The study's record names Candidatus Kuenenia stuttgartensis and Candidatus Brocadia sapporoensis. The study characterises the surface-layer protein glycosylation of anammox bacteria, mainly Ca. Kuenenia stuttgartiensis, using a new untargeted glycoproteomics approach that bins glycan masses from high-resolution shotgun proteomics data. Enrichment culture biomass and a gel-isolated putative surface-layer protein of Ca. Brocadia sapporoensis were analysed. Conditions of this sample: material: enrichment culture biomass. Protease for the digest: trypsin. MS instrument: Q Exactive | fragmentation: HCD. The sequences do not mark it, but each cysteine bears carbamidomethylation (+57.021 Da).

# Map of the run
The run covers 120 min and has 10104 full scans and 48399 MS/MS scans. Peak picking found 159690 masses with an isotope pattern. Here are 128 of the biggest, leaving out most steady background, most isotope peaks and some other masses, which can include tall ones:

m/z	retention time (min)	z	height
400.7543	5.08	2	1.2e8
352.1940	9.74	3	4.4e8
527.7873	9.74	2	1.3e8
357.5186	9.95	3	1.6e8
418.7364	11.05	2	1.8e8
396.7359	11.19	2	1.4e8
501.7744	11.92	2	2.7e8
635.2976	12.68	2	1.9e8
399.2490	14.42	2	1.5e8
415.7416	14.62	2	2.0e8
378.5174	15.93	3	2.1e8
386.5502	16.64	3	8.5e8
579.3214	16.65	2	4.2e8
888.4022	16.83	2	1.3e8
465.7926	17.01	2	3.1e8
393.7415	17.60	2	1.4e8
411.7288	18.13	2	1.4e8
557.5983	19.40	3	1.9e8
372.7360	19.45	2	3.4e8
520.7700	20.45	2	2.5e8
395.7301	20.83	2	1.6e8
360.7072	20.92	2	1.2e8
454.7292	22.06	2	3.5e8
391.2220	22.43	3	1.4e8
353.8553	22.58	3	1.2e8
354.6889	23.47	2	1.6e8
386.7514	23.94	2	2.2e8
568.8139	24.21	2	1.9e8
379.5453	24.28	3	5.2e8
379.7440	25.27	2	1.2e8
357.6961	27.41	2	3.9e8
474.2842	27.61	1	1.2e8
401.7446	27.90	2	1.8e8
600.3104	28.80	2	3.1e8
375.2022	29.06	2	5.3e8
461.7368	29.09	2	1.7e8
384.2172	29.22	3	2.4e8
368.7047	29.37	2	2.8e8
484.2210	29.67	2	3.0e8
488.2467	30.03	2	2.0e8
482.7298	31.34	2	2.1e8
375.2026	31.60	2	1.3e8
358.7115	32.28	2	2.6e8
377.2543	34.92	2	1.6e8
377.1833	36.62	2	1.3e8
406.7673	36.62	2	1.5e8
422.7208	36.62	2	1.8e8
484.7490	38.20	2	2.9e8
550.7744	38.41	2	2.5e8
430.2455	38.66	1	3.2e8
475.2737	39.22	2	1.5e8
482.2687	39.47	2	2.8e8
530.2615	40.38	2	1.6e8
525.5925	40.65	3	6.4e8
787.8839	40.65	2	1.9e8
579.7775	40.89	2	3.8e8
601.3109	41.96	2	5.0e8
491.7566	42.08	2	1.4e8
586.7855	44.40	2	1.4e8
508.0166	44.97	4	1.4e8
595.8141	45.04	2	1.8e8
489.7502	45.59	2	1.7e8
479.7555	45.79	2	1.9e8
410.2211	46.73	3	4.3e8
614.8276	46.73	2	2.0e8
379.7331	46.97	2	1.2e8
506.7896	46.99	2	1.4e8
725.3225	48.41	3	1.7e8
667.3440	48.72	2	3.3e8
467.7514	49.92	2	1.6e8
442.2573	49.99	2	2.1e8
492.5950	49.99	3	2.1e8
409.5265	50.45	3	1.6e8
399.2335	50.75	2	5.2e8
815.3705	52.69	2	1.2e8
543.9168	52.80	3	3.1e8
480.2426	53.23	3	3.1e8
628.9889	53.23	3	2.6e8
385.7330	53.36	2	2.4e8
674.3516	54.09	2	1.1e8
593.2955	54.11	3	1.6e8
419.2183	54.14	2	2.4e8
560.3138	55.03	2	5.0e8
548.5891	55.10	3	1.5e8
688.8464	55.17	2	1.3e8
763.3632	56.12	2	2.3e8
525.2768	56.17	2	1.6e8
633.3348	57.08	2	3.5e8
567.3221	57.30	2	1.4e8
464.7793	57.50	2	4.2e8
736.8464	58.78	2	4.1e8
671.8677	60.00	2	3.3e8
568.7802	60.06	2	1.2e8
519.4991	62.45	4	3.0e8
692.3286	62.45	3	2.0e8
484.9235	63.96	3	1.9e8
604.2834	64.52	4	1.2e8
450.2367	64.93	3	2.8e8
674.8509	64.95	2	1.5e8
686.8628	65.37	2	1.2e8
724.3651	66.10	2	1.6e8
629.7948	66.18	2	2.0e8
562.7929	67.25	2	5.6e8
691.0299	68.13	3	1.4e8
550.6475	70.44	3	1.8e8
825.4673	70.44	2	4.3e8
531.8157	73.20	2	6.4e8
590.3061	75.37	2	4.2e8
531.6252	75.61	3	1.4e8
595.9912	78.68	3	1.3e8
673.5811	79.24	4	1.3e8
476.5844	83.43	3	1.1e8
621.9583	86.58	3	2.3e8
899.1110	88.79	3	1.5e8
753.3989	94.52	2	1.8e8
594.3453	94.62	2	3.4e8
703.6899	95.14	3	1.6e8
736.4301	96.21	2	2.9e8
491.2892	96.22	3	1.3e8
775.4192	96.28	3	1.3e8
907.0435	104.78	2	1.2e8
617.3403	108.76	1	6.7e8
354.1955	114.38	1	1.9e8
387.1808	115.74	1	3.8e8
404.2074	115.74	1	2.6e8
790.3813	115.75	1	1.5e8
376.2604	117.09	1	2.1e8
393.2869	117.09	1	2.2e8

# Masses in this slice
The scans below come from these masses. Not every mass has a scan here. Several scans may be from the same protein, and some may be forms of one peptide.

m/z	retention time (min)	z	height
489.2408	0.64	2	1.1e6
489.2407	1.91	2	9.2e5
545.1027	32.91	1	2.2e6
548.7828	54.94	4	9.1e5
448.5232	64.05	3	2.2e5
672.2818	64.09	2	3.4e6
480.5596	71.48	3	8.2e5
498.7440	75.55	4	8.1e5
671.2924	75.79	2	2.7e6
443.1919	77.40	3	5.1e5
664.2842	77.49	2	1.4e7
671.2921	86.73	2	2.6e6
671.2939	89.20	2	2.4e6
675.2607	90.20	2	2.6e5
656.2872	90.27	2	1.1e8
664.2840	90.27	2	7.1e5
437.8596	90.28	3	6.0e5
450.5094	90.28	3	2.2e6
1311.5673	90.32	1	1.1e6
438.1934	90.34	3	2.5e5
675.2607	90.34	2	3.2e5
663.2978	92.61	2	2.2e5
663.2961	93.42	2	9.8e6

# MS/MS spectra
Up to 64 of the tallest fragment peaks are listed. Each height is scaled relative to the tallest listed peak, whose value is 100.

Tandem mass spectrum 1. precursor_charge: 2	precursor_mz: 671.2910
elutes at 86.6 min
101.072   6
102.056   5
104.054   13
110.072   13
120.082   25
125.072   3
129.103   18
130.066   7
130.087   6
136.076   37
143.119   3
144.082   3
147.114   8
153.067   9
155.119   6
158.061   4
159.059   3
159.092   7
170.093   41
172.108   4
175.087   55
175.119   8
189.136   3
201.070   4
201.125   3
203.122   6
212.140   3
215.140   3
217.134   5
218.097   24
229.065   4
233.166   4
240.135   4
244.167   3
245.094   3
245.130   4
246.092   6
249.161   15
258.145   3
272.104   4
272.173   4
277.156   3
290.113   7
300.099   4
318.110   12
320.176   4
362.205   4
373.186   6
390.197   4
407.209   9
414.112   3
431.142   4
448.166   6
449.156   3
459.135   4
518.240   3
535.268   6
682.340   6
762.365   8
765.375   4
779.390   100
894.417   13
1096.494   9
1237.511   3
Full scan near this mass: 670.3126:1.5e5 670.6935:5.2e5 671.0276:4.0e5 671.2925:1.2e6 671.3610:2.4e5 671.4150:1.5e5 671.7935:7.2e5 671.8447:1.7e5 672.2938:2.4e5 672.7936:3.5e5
Top hit: NMW[Oxidation]DPFQSMR[Methyl] (confidence 0.90)
From: Small soluble cyt c (naxL, Q1Q7P4, Kuenenia stuttgartiensis)
Peak assignments:
mz,ion
101.072,immonium Q
104.054,immonium M
120.082,immonium F
159.092,immonium W
172.108,y1-NH3
189.136,y1
217.134,internal-PF-CO
218.097,a2
229.065,b2-NH3
245.130,internal-PF
246.092,b2
290.113,internal-W[Oxidation]D-CO
318.110,internal-W[Oxidation]D
320.176,y2
373.186,internal-PFQ
390.197,y6^2
407.209,y3
431.142,b3-NH3
448.166,b3
518.240,y4-NH3
535.268,y4
682.340,y5
762.365,y6-NH3
779.390,y6
894.417,y7
1096.494,y8

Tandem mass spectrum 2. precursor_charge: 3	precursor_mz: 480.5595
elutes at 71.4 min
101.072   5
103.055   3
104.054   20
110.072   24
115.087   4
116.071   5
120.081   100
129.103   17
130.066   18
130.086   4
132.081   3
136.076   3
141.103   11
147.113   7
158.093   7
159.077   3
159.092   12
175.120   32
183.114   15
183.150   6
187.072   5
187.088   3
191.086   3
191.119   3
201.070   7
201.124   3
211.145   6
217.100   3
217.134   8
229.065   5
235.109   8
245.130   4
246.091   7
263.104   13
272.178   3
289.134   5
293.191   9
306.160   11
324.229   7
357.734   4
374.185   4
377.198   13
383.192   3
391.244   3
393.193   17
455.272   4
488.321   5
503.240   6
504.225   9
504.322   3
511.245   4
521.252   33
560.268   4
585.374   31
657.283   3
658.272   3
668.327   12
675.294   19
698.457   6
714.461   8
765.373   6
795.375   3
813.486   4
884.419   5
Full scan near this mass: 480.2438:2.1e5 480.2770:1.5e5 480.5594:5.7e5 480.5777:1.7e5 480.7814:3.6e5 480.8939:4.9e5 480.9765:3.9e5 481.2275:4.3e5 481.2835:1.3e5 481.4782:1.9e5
Top hit: KNMWDPFQSMR (confidence 0.99)
From: Small soluble cyt c (naxL, Q1Q7P4, Kuenenia stuttgartiensis)
Peak assignments:
mz,ion
101.072,immonium Q
104.054,immonium M
120.081,immonium F
158.093,y1-NH3
159.092,immonium W
175.120,y1
217.134,internal-PF-CO
245.130,internal-PF
246.091,internal-NM
289.134,y2-NH3
306.160,y2
374.185,b3
383.192,y6^2
393.193,y3
503.240,y4-H2O
504.225,y4-NH3
521.252,y4
560.268,b4
657.283,b5-H2O
658.272,b5-NH3
668.327,y5
675.294,b5
765.373,y6

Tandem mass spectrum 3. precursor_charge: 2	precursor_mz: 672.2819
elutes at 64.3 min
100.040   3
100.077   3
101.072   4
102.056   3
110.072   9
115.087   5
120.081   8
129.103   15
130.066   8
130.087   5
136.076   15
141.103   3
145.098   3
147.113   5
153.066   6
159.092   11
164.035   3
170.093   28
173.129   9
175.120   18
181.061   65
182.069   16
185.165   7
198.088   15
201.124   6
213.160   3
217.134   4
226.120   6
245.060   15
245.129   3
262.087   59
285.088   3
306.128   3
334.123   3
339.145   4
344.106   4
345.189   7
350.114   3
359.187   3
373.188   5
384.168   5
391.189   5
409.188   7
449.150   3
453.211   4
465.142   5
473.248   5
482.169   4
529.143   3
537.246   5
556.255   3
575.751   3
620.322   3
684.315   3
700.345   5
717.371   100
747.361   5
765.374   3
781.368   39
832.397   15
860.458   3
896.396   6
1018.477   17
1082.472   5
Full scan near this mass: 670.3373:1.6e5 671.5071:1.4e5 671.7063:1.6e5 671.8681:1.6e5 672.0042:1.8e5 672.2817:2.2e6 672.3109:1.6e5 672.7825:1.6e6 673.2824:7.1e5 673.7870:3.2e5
Relative to scan 1, the neutral mass is about 1.98 Da heavier. Moved by the same mass, divided by the ion's charge: scan 1's y3 to 409.188, y4 to 537.246, y5 to 684.315, y6 to 781.368, y6^2 to 391.189.
Top hit: NM[Oxidation]WDPFQSM[Oxidation]R (confidence 0.99)
From: Small soluble cyt c (naxL, Q1Q7P4, Kuenenia stuttgartiensis)
Peak assignments:
mz,ion
101.072,immonium Q
120.081,immonium F
159.092,immonium W
175.120,y1
198.088,b2-CH4SO
245.060,b2-NH3
262.087,b2
345.189,y3-CH4SO
359.187,y6-CH4SO^2
373.188,internal-PFQ
384.168,b3-CH4SO
391.189,y6^2
409.188,y3
449.150,internal-M[Oxidation]WD
473.248,y4-CH4SO
537.246,y4
684.315,y5
717.371,y6-CH4SO
781.368,y6
832.397,y7-CH4SO
896.396,y7
1018.477,y8-CH4SO
1082.472,y8

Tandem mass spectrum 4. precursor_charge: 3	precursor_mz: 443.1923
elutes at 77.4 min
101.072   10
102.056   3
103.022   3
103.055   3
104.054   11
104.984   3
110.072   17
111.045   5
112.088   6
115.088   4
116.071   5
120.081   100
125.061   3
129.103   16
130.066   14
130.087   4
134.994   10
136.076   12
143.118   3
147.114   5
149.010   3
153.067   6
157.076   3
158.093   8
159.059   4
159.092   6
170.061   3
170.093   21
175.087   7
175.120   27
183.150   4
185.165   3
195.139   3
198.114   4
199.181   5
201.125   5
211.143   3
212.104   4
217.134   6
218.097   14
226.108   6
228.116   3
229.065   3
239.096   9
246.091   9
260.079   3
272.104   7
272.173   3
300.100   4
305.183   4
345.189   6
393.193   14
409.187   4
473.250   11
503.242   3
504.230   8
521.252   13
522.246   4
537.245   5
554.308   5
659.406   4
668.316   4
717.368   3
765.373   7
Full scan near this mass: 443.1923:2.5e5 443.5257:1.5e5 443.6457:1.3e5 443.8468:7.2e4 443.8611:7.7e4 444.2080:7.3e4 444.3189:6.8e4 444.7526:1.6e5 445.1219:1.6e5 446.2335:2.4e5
Relative to scan 3, this peptide measures about 15.99 Da lighter. Shared peaks include scan 3's y1. Shifted by that mass: scan 3's b2 to 246.091, y3 to 393.193, y4 to 521.252, y5 to 668.316, y6 to 765.373.
Top hit: NMW[Oxidation]DPFQSMR (confidence 0.85); or NM[Oxidation]WDPFQSMR (confidence 0.10)
Same sequence; the site is what is uncertain.
From: Small soluble cyt c (naxL, Q1Q7P4, Kuenenia stuttgartiensis)
Peak assignments (first sequence):
mz,ion
101.072,immonium Q
104.054,immonium M
112.088,immonium R-NH3
120.081,immonium F
158.093,y1-NH3
159.092,immonium W
175.120,y1
218.097,a2
229.065,b2-NH3
246.091,b2
393.193,y3
503.242,y4-H2O
504.230,y4-NH3
521.252,y4
668.316,y5
765.373,y6

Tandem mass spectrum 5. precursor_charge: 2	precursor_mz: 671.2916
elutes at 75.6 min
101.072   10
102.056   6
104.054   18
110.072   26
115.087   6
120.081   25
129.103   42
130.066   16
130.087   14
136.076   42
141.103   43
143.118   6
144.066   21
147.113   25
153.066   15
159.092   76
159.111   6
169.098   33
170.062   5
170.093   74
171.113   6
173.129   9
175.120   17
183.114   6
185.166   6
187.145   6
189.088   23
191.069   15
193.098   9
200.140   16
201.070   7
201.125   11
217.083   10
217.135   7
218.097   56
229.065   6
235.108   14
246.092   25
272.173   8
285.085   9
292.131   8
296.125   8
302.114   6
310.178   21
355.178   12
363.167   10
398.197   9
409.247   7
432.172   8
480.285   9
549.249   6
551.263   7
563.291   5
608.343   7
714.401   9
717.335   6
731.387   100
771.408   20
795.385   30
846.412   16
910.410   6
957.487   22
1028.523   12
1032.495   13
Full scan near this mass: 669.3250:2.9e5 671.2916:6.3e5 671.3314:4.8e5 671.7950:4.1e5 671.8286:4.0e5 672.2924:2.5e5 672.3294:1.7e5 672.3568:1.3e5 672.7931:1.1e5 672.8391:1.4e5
Top hit: no confident match

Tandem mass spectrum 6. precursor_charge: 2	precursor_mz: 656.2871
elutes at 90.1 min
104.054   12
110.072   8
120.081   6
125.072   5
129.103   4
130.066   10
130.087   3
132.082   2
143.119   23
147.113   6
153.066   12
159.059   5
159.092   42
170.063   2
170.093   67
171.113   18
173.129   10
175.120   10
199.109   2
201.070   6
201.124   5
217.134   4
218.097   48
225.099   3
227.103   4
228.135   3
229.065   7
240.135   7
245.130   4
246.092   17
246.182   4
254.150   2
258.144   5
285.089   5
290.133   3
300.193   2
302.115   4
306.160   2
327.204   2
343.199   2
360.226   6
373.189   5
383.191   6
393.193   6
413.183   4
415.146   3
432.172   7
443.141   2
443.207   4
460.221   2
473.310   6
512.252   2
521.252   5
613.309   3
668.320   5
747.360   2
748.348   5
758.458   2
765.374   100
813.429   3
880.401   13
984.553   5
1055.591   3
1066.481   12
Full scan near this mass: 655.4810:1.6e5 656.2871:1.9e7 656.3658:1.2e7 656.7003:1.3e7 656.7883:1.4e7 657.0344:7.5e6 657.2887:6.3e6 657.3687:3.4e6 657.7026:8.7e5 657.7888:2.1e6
Against scan 4, this peptide measures about 16.00 Da lighter. Recurring here: that scan's b2, y1, y3, y4, y5 and y6.
Top hit: NMWDPFQSMR (confidence 0.99)
From: Small soluble cyt c (naxL, Q1Q7P4, Kuenenia stuttgartiensis)
Peak assignments:
mz,ion
104.054,immonium M
120.081,immonium F
159.092,immonium W
175.120,y1
217.134,internal-PF-CO
218.097,a2
229.065,b2-NH3
245.130,internal-PF
246.092,b2
302.115,internal-WD
306.160,y2
373.189,internal-PFQ
383.191,y6^2
393.193,y3
415.146,b3-NH3
432.172,b3
460.221,internal-PFQS
521.252,y4
668.320,y5
747.360,y6-H2O
748.348,y6-NH3
765.374,y6
880.401,y7
1066.481,y8
Further peaks fit a co-eluting peptide: VASIVASHFAPEWVLNVK, 3+, precursor 656.37. Ions: y1 147.113, b2 171.113, y2 246.182, b3 258.144, y3 360.226, y4 473.310, y6 758.458, y8 984.553, y9 1055.591

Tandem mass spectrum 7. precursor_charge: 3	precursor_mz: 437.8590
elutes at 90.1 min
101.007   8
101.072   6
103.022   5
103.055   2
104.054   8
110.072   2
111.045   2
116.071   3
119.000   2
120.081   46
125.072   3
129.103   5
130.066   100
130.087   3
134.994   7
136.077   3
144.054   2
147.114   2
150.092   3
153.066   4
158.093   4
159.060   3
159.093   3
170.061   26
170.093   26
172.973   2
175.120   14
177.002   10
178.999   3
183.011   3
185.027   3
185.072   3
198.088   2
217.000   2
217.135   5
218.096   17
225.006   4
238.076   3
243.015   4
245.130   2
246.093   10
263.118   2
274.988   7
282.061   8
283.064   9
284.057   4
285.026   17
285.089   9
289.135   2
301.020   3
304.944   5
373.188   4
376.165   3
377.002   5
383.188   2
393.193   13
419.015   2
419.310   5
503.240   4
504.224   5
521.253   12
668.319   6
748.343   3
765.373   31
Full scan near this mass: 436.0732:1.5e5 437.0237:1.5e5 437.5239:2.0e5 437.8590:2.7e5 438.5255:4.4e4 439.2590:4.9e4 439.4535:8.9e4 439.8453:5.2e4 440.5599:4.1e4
Same neutral mass as scan 6, at another charge and at about the same time. The peaks in common include scan 6's b2, y1, y3, y4, y5, y6 and y6^2.
Top hit: NMWDPFQSMR (confidence 0.99)
From: Small soluble cyt c (naxL, Q1Q7P4, Kuenenia stuttgartiensis)
Peak assignments:
mz,ion
101.072,immonium Q
104.054,immonium M
120.081,immonium F
158.093,y1-NH3
159.093,immonium W
175.120,y1
218.096,a2
246.093,b2
289.135,y2-NH3
373.188,internal-PFQ
376.165,y3-NH3
383.188,y6^2
393.193,y3
503.240,y4-H2O
504.224,y4-NH3
521.253,y4
668.319,y5
748.343,y6-NH3
765.373,y6

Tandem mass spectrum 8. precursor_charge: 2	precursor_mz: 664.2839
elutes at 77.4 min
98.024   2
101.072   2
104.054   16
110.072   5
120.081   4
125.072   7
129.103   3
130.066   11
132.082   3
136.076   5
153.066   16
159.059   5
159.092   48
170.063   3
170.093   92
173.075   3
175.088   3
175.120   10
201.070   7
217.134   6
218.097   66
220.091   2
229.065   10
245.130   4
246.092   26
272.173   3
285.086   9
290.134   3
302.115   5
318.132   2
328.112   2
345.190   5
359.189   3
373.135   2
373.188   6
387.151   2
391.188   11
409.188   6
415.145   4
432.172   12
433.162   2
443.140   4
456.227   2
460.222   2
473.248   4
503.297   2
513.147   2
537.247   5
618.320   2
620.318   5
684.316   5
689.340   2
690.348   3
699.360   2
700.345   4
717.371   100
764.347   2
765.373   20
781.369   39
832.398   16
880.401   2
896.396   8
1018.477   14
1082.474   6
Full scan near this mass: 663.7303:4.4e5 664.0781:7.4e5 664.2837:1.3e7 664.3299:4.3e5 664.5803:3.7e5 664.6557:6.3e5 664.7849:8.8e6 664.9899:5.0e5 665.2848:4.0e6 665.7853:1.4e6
Compared with scan 3, this peptide measures about 16.00 Da lighter. Shared peaks include scan 3's y1, y3, y4, y5, y6, y6^2, y7 and y8. Shifted by that mass: scan 3's b2 to 246.092.
Top hit: NMWDPFQSM[Oxidation]R (confidence 0.99)
From: Small soluble cyt c (naxL, Q1Q7P4, Kuenenia stuttgartiensis)
Peak assignments:
mz,ion
101.072,immonium Q
104.054,immonium M
120.081,immonium F
159.092,immonium W
175.120,y1
217.134,internal-PF-CO
218.097,a2
229.065,b2-NH3
245.130,internal-PF
246.092,b2
302.115,internal-WD
345.190,y3-CH4SO
359.189,y6-CH4SO^2
373.188,internal-PFQ
391.188,y6^2
409.188,y3
415.145,b3-NH3
432.172,b3
460.222,internal-PFQS
473.248,y4-CH4SO
537.247,y4
620.318,y5-CH4SO
684.316,y5
717.371,y6-CH4SO
764.347,y6-NH3
781.369,y6
832.398,y7-CH4SO
896.396,y7
1018.477,y8-CH4SO
1082.474,y8

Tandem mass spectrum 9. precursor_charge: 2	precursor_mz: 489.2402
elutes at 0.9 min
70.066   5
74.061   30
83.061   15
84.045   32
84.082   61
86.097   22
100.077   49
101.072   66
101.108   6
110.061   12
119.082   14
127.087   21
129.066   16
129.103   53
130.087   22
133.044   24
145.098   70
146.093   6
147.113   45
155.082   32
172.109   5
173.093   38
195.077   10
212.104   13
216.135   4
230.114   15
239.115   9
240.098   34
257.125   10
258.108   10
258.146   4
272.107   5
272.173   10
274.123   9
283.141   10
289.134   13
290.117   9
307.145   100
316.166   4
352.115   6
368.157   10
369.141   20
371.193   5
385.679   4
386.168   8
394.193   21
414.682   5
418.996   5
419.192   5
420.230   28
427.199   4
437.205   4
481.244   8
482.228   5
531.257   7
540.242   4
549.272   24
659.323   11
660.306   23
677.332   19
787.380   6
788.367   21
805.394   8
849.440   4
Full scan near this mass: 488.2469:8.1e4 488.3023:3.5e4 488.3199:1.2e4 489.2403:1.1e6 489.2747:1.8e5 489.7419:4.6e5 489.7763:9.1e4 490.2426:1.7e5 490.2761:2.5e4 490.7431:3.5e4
Top hit: ATQQEICK (confidence 0.99)
From: Small soluble cyt c (naxL, Q1Q7P4, Kuenenia stuttgartiensis)
Peak assignments:
mz,ion
74.061,immonium T
84.045,immonium E-H2O
84.082,immonium K-NH3
86.097,immonium L/I
101.072,immonium Q
101.108,immonium K
129.103,y1-H2O
130.087,y1-NH3
133.044,immonium C(cam)
145.098,a2
147.113,y1
155.082,b2-H2O
173.093,b2
212.104,internal-TQ-H2O
230.114,internal-TQ
240.098,internal-QE-H2O
257.125,internal-QQ
258.108,internal-QE
274.123,internal-IC
283.141,b3-H2O
289.134,y2-H2O
290.117,y2-NH3
307.145,y2
368.157,internal-QQE-H2O
371.193,internal-QEI
386.168,internal-QQE
394.193,y6-H2O^2
420.230,y3
531.257,y4-H2O
540.242,b5-H2O
549.272,y4
659.323,y5-H2O
660.306,y5-NH3
677.332,y5
787.380,y6-H2O
788.367,y6-NH3
805.394,y6

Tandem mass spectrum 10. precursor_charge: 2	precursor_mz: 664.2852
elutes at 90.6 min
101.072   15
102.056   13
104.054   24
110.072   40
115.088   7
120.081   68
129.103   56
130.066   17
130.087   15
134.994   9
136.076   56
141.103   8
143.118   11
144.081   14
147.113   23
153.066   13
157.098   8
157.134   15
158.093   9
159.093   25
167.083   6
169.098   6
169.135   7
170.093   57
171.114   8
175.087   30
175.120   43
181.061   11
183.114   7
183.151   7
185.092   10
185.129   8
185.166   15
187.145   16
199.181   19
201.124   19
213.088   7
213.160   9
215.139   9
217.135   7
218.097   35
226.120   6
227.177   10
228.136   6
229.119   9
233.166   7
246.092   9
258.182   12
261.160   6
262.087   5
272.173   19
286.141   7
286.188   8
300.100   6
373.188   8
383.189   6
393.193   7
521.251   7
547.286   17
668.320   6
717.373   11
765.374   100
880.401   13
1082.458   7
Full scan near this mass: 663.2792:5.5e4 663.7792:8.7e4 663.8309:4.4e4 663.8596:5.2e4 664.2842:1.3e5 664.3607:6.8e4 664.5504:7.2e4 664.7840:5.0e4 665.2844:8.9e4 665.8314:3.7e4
The same neutral mass as scan 4, in a different charge state, but 13 min later. A modification may sit on another residue here, which would move the fragments between the two sites. The peaks in common include that scan's y1, y3, y4, y5 and y6.
Top hit: NM[Oxidation]WDPFQSMR (confidence 0.70); or NMW[Oxidation]DPFQSMR (confidence 0.25)
Same sequence; the site is what is uncertain.
From: Small soluble cyt c (naxL, Q1Q7P4, Kuenenia stuttgartiensis)
Peak assignments (first sequence):
mz,ion
101.072,immonium Q
104.054,immonium M
120.081,immonium F
158.093,y1-NH3
159.093,immonium W
175.120,y1
262.087,b2
373.188,internal-PFQ
383.189,y6^2
393.193,y3
521.251,y4
668.320,y5
765.374,y6
880.401,y7

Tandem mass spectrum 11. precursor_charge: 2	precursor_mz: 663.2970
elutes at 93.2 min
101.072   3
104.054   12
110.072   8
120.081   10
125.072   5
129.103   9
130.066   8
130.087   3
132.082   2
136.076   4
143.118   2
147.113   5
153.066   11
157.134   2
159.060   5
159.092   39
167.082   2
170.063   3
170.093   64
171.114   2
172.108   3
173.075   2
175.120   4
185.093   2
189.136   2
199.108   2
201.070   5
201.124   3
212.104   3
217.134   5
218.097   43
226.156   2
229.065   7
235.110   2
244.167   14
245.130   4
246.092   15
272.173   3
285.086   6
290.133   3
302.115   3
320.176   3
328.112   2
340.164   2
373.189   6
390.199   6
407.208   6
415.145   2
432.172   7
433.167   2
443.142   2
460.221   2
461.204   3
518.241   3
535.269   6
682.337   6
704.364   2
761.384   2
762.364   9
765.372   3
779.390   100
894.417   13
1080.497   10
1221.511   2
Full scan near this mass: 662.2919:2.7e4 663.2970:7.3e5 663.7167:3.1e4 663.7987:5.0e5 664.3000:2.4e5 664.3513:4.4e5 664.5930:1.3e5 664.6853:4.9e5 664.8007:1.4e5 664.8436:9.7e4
Compared with scan 6, the neutral mass is about 14.02 Da heavier. The peaks in common include scan 6's b2 and b3. Moved by the same mass: scan 6's y1 to 189.136, y2 to 320.176, y3 to 407.208, y4 to 535.269, y5 to 682.337.
Top hit: NMWDPFQSMR[Methyl] (confidence 0.90)
From: Small soluble cyt c (naxL, Q1Q7P4, Kuenenia stuttgartiensis)
Peak assignments:
mz,ion
101.072,immonium Q
104.054,immonium M
120.081,immonium F
159.092,immonium W
172.108,y1-NH3
189.136,y1
217.134,internal-PF-CO
218.097,a2
229.065,b2-NH3
245.130,internal-PF
246.092,b2
302.115,internal-WD
320.176,y2
373.189,internal-PFQ
390.199,y6^2
407.208,y3
415.145,b3-NH3
432.172,b3
460.221,internal-PFQS
518.241,y4-NH3
535.269,y4
682.337,y5
761.384,y6-H2O
762.364,y6-NH3
779.390,y6
894.417,y7
1080.497,y8

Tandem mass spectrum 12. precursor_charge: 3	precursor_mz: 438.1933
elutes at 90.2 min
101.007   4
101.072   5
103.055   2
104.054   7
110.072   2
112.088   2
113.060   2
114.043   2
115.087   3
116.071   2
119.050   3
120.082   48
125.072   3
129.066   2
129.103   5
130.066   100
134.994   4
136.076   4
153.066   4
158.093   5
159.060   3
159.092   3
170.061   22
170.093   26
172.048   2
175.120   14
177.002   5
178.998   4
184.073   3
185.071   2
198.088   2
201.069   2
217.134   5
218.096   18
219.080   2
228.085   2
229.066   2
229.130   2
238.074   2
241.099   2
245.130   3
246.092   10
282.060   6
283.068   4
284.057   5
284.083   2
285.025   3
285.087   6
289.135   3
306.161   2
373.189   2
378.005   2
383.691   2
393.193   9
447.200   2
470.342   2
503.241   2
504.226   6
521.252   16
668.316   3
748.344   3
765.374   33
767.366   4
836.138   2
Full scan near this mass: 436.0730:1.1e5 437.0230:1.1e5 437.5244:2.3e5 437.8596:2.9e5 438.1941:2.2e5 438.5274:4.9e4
Top hit: NMWDPFQSMR isolated at M+1 (confidence 0.99)
From: Small soluble cyt c (naxL, Q1Q7P4, Kuenenia stuttgartiensis)
Peak assignments:
mz,ion
101.072,immonium Q
104.054,immonium M
112.088,immonium R-NH3
120.082,immonium F
158.093,y1-NH3
159.092,immonium W
175.120,y1
218.096,a2
229.066,b2-NH3
246.092,b2
289.135,y2-NH3
306.161,y2
373.189,internal-PFQ
393.193,y3
503.241,y4-H2O
504.226,y4-NH3
521.252,y4
668.316,y5
748.344,y6-NH3
765.374,y6

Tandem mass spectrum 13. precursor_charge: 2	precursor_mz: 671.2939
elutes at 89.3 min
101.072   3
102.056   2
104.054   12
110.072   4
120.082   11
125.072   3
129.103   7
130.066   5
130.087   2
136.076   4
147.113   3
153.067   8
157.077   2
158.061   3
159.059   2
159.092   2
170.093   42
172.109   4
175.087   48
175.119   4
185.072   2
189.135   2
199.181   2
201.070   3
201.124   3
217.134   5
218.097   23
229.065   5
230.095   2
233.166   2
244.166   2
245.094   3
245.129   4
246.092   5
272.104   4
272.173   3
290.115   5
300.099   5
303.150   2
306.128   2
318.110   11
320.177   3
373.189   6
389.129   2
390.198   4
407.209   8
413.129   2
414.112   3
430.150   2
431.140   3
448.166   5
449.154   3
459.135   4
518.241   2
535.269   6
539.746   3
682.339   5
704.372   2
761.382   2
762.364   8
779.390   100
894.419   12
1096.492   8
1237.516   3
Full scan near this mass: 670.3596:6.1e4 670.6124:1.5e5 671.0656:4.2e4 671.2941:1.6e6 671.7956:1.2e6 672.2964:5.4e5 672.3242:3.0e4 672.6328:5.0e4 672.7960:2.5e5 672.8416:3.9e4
Same precursor as scan 1, but 3 min later. The peaks in common include that scan's y2, y3, y4, y5, y6, y6^2, y7 and y8.
Top hit: NMW[Oxidation]DPFQSMR[Methyl] (confidence 0.90)
From: Small soluble cyt c (naxL, Q1Q7P4, Kuenenia stuttgartiensis)
Peak assignments:
mz,ion
101.072,immonium Q
104.054,immonium M
120.082,immonium F
159.092,immonium W
172.109,y1-NH3
189.135,y1
217.134,internal-PF-CO
218.097,a2
229.065,b2-NH3
245.129,internal-PF
246.092,b2
290.115,internal-W[Oxidation]D-CO
303.150,y2-NH3
318.110,internal-W[Oxidation]D
320.177,y2
373.189,internal-PFQ
390.198,y6^2
407.209,y3
431.140,b3-NH3
448.166,b3
449.154,internal-MW[Oxidation]D
518.241,y4-NH3
535.269,y4
539.746,y8-H2O^2
682.339,y5
761.382,y6-H2O
762.364,y6-NH3
779.390,y6
894.419,y7
1096.492,y8

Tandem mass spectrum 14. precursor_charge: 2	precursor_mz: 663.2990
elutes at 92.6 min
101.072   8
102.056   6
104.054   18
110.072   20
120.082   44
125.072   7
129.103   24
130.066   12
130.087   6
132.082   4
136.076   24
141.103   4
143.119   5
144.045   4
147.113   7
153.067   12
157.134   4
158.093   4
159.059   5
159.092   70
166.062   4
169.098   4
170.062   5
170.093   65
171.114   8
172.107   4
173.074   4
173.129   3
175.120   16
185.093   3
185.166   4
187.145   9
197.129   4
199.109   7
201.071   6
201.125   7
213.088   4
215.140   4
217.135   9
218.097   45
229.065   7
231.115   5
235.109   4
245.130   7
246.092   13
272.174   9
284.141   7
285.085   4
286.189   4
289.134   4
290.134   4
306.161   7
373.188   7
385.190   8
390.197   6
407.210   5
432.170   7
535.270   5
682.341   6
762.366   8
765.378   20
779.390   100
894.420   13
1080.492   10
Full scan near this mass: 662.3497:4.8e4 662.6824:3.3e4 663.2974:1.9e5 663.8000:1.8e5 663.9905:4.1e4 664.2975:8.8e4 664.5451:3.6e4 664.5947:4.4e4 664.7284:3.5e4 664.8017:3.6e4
Same neutral mass and time as scan 11, whose b3, y3, y4, y5, y6, y6^2, y7 and y8 recur. So it is probably the same peptide, though this scan can't settle it alone.
Top hit: no reliable match

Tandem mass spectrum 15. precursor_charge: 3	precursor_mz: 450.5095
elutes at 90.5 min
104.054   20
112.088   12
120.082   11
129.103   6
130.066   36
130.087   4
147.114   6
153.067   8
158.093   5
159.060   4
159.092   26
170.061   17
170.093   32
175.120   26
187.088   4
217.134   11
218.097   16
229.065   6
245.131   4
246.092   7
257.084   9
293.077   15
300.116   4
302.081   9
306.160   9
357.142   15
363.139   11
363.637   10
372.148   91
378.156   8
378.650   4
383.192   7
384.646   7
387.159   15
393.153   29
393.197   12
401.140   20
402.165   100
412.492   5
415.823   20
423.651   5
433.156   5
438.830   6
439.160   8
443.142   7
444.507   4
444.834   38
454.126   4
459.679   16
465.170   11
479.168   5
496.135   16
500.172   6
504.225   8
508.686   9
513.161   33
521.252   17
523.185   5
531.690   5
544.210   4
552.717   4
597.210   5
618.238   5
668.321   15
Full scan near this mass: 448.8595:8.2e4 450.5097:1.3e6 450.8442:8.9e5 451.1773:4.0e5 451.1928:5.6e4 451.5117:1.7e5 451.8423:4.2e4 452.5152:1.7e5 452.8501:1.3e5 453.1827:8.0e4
Compared with scan 6, this peptide measures about 37.95 Da heavier. The peaks in common include that scan's b2, y1, y2, y3, y4, y5 and y6^2.
Top hit: NMWDPFQSMR + a calcium ion in place of two protons (+37.947 Da) (site open) (confidence 0.90)
From: Small soluble cyt c (naxL, Q1Q7P4, Kuenenia stuttgartiensis)
Peak assignments:
mz,ion
104.054,immonium M
112.088,immonium R-NH3
120.082,immonium F
158.093,y1-NH3
159.092,immonium W
175.120,y1
218.097,a2
229.065,b2-NH3
246.092,b2
306.160,y2
383.192,y6^2
393.197,y3
412.492,y9^3
444.507,precursor-H2O^3
444.834,precursor-NH3^3
459.679,y7^2
504.225,y4-NH3
521.252,y4
544.210,y8-NH3^2
552.717,y8^2
618.238,y9^2
668.321,y5

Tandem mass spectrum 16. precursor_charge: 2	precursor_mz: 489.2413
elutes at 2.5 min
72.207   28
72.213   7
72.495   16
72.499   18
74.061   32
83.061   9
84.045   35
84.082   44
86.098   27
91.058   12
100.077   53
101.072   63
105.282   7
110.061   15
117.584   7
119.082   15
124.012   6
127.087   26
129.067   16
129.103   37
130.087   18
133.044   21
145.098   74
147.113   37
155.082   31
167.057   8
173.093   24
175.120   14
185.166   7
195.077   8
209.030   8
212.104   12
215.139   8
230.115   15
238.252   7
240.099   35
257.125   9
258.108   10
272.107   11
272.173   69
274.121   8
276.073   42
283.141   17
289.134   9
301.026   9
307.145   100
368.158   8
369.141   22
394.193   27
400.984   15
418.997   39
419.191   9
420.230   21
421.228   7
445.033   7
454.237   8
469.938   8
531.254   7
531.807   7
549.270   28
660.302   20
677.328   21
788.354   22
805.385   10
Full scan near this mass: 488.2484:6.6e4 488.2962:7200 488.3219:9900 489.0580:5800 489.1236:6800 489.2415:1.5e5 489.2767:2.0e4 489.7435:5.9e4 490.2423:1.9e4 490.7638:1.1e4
Same precursor as scan 9, but 2 min later. The peaks in common include that scan's b2, y1, y2, y3, y4, y5 and y6.
Top hit: ATQQEICK (confidence 0.99)
From: Small soluble cyt c (naxL, Q1Q7P4, Kuenenia stuttgartiensis)
Peak assignments:
mz,ion
74.061,immonium T
84.045,immonium E-H2O
84.082,immonium K-NH3
86.098,immonium L/I
101.072,immonium Q
129.103,y1-H2O
130.087,y1-NH3
133.044,immonium C(cam)
145.098,a2
147.113,y1
155.082,b2-H2O
173.093,b2
283.141,b3-H2O
289.134,y2-H2O
307.145,y2
394.193,y6-H2O^2
420.230,y3
531.254,y4-H2O
549.270,y4
660.302,y5-NH3
677.328,y5
788.354,y6-NH3
805.385,y6

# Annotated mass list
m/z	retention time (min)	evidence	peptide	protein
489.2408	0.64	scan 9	ATQQEICK	naxL
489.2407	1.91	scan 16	ATQQEICK	naxL
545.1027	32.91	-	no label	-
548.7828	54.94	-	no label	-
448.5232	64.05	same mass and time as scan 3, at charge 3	NM[Oxidation]WDPFQSM[Oxidation]R	naxL
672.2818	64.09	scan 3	NM[Oxidation]WDPFQSM[Oxidation]R	naxL
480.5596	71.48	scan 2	KNMWDPFQSMR	naxL
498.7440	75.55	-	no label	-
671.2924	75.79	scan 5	no label	-
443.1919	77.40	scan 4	NMW[Oxidation]DPFQSMR (site uncertain)	naxL
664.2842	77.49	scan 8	NMWDPFQSM[Oxidation]R	naxL
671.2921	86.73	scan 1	NMW[Oxidation]DPFQSMR[Methyl]	naxL
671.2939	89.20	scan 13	NMW[Oxidation]DPFQSMR[Methyl]	naxL
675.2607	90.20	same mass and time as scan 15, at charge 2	NMWDPFQSMR plus a calcium ion in place of two protons (+37.947 Da), site not determined	naxL
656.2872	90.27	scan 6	NMWDPFQSMR	naxL
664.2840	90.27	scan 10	NM[Oxidation]WDPFQSMR (site uncertain)	naxL
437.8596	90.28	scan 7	NMWDPFQSMR	naxL
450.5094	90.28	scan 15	NMWDPFQSMR with a calcium ion in place of two protons (+37.947 Da) (unlocalised)	naxL
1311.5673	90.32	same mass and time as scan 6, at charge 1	NMWDPFQSMR	naxL
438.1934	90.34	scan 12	NMWDPFQSMR isolated at M+1	naxL
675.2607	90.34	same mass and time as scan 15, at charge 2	NMWDPFQSMR plus a calcium ion in place of two protons (+37.947 Da), site not determined	naxL
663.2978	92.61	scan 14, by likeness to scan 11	NMWDPFQSMR[Methyl]	naxL
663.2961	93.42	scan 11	NMWDPFQSMR[Methyl]	naxL

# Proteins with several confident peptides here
- Scans 1, 2, 3, 4, 6, 7, 8, 9, 10, 11, 12, 13, 15 and 16: 3 peptides of Small soluble cyt c (naxL, Q1Q7P4, Kuenenia stuttgartiensis). These scans cover residues 26-43 of its 135 residues.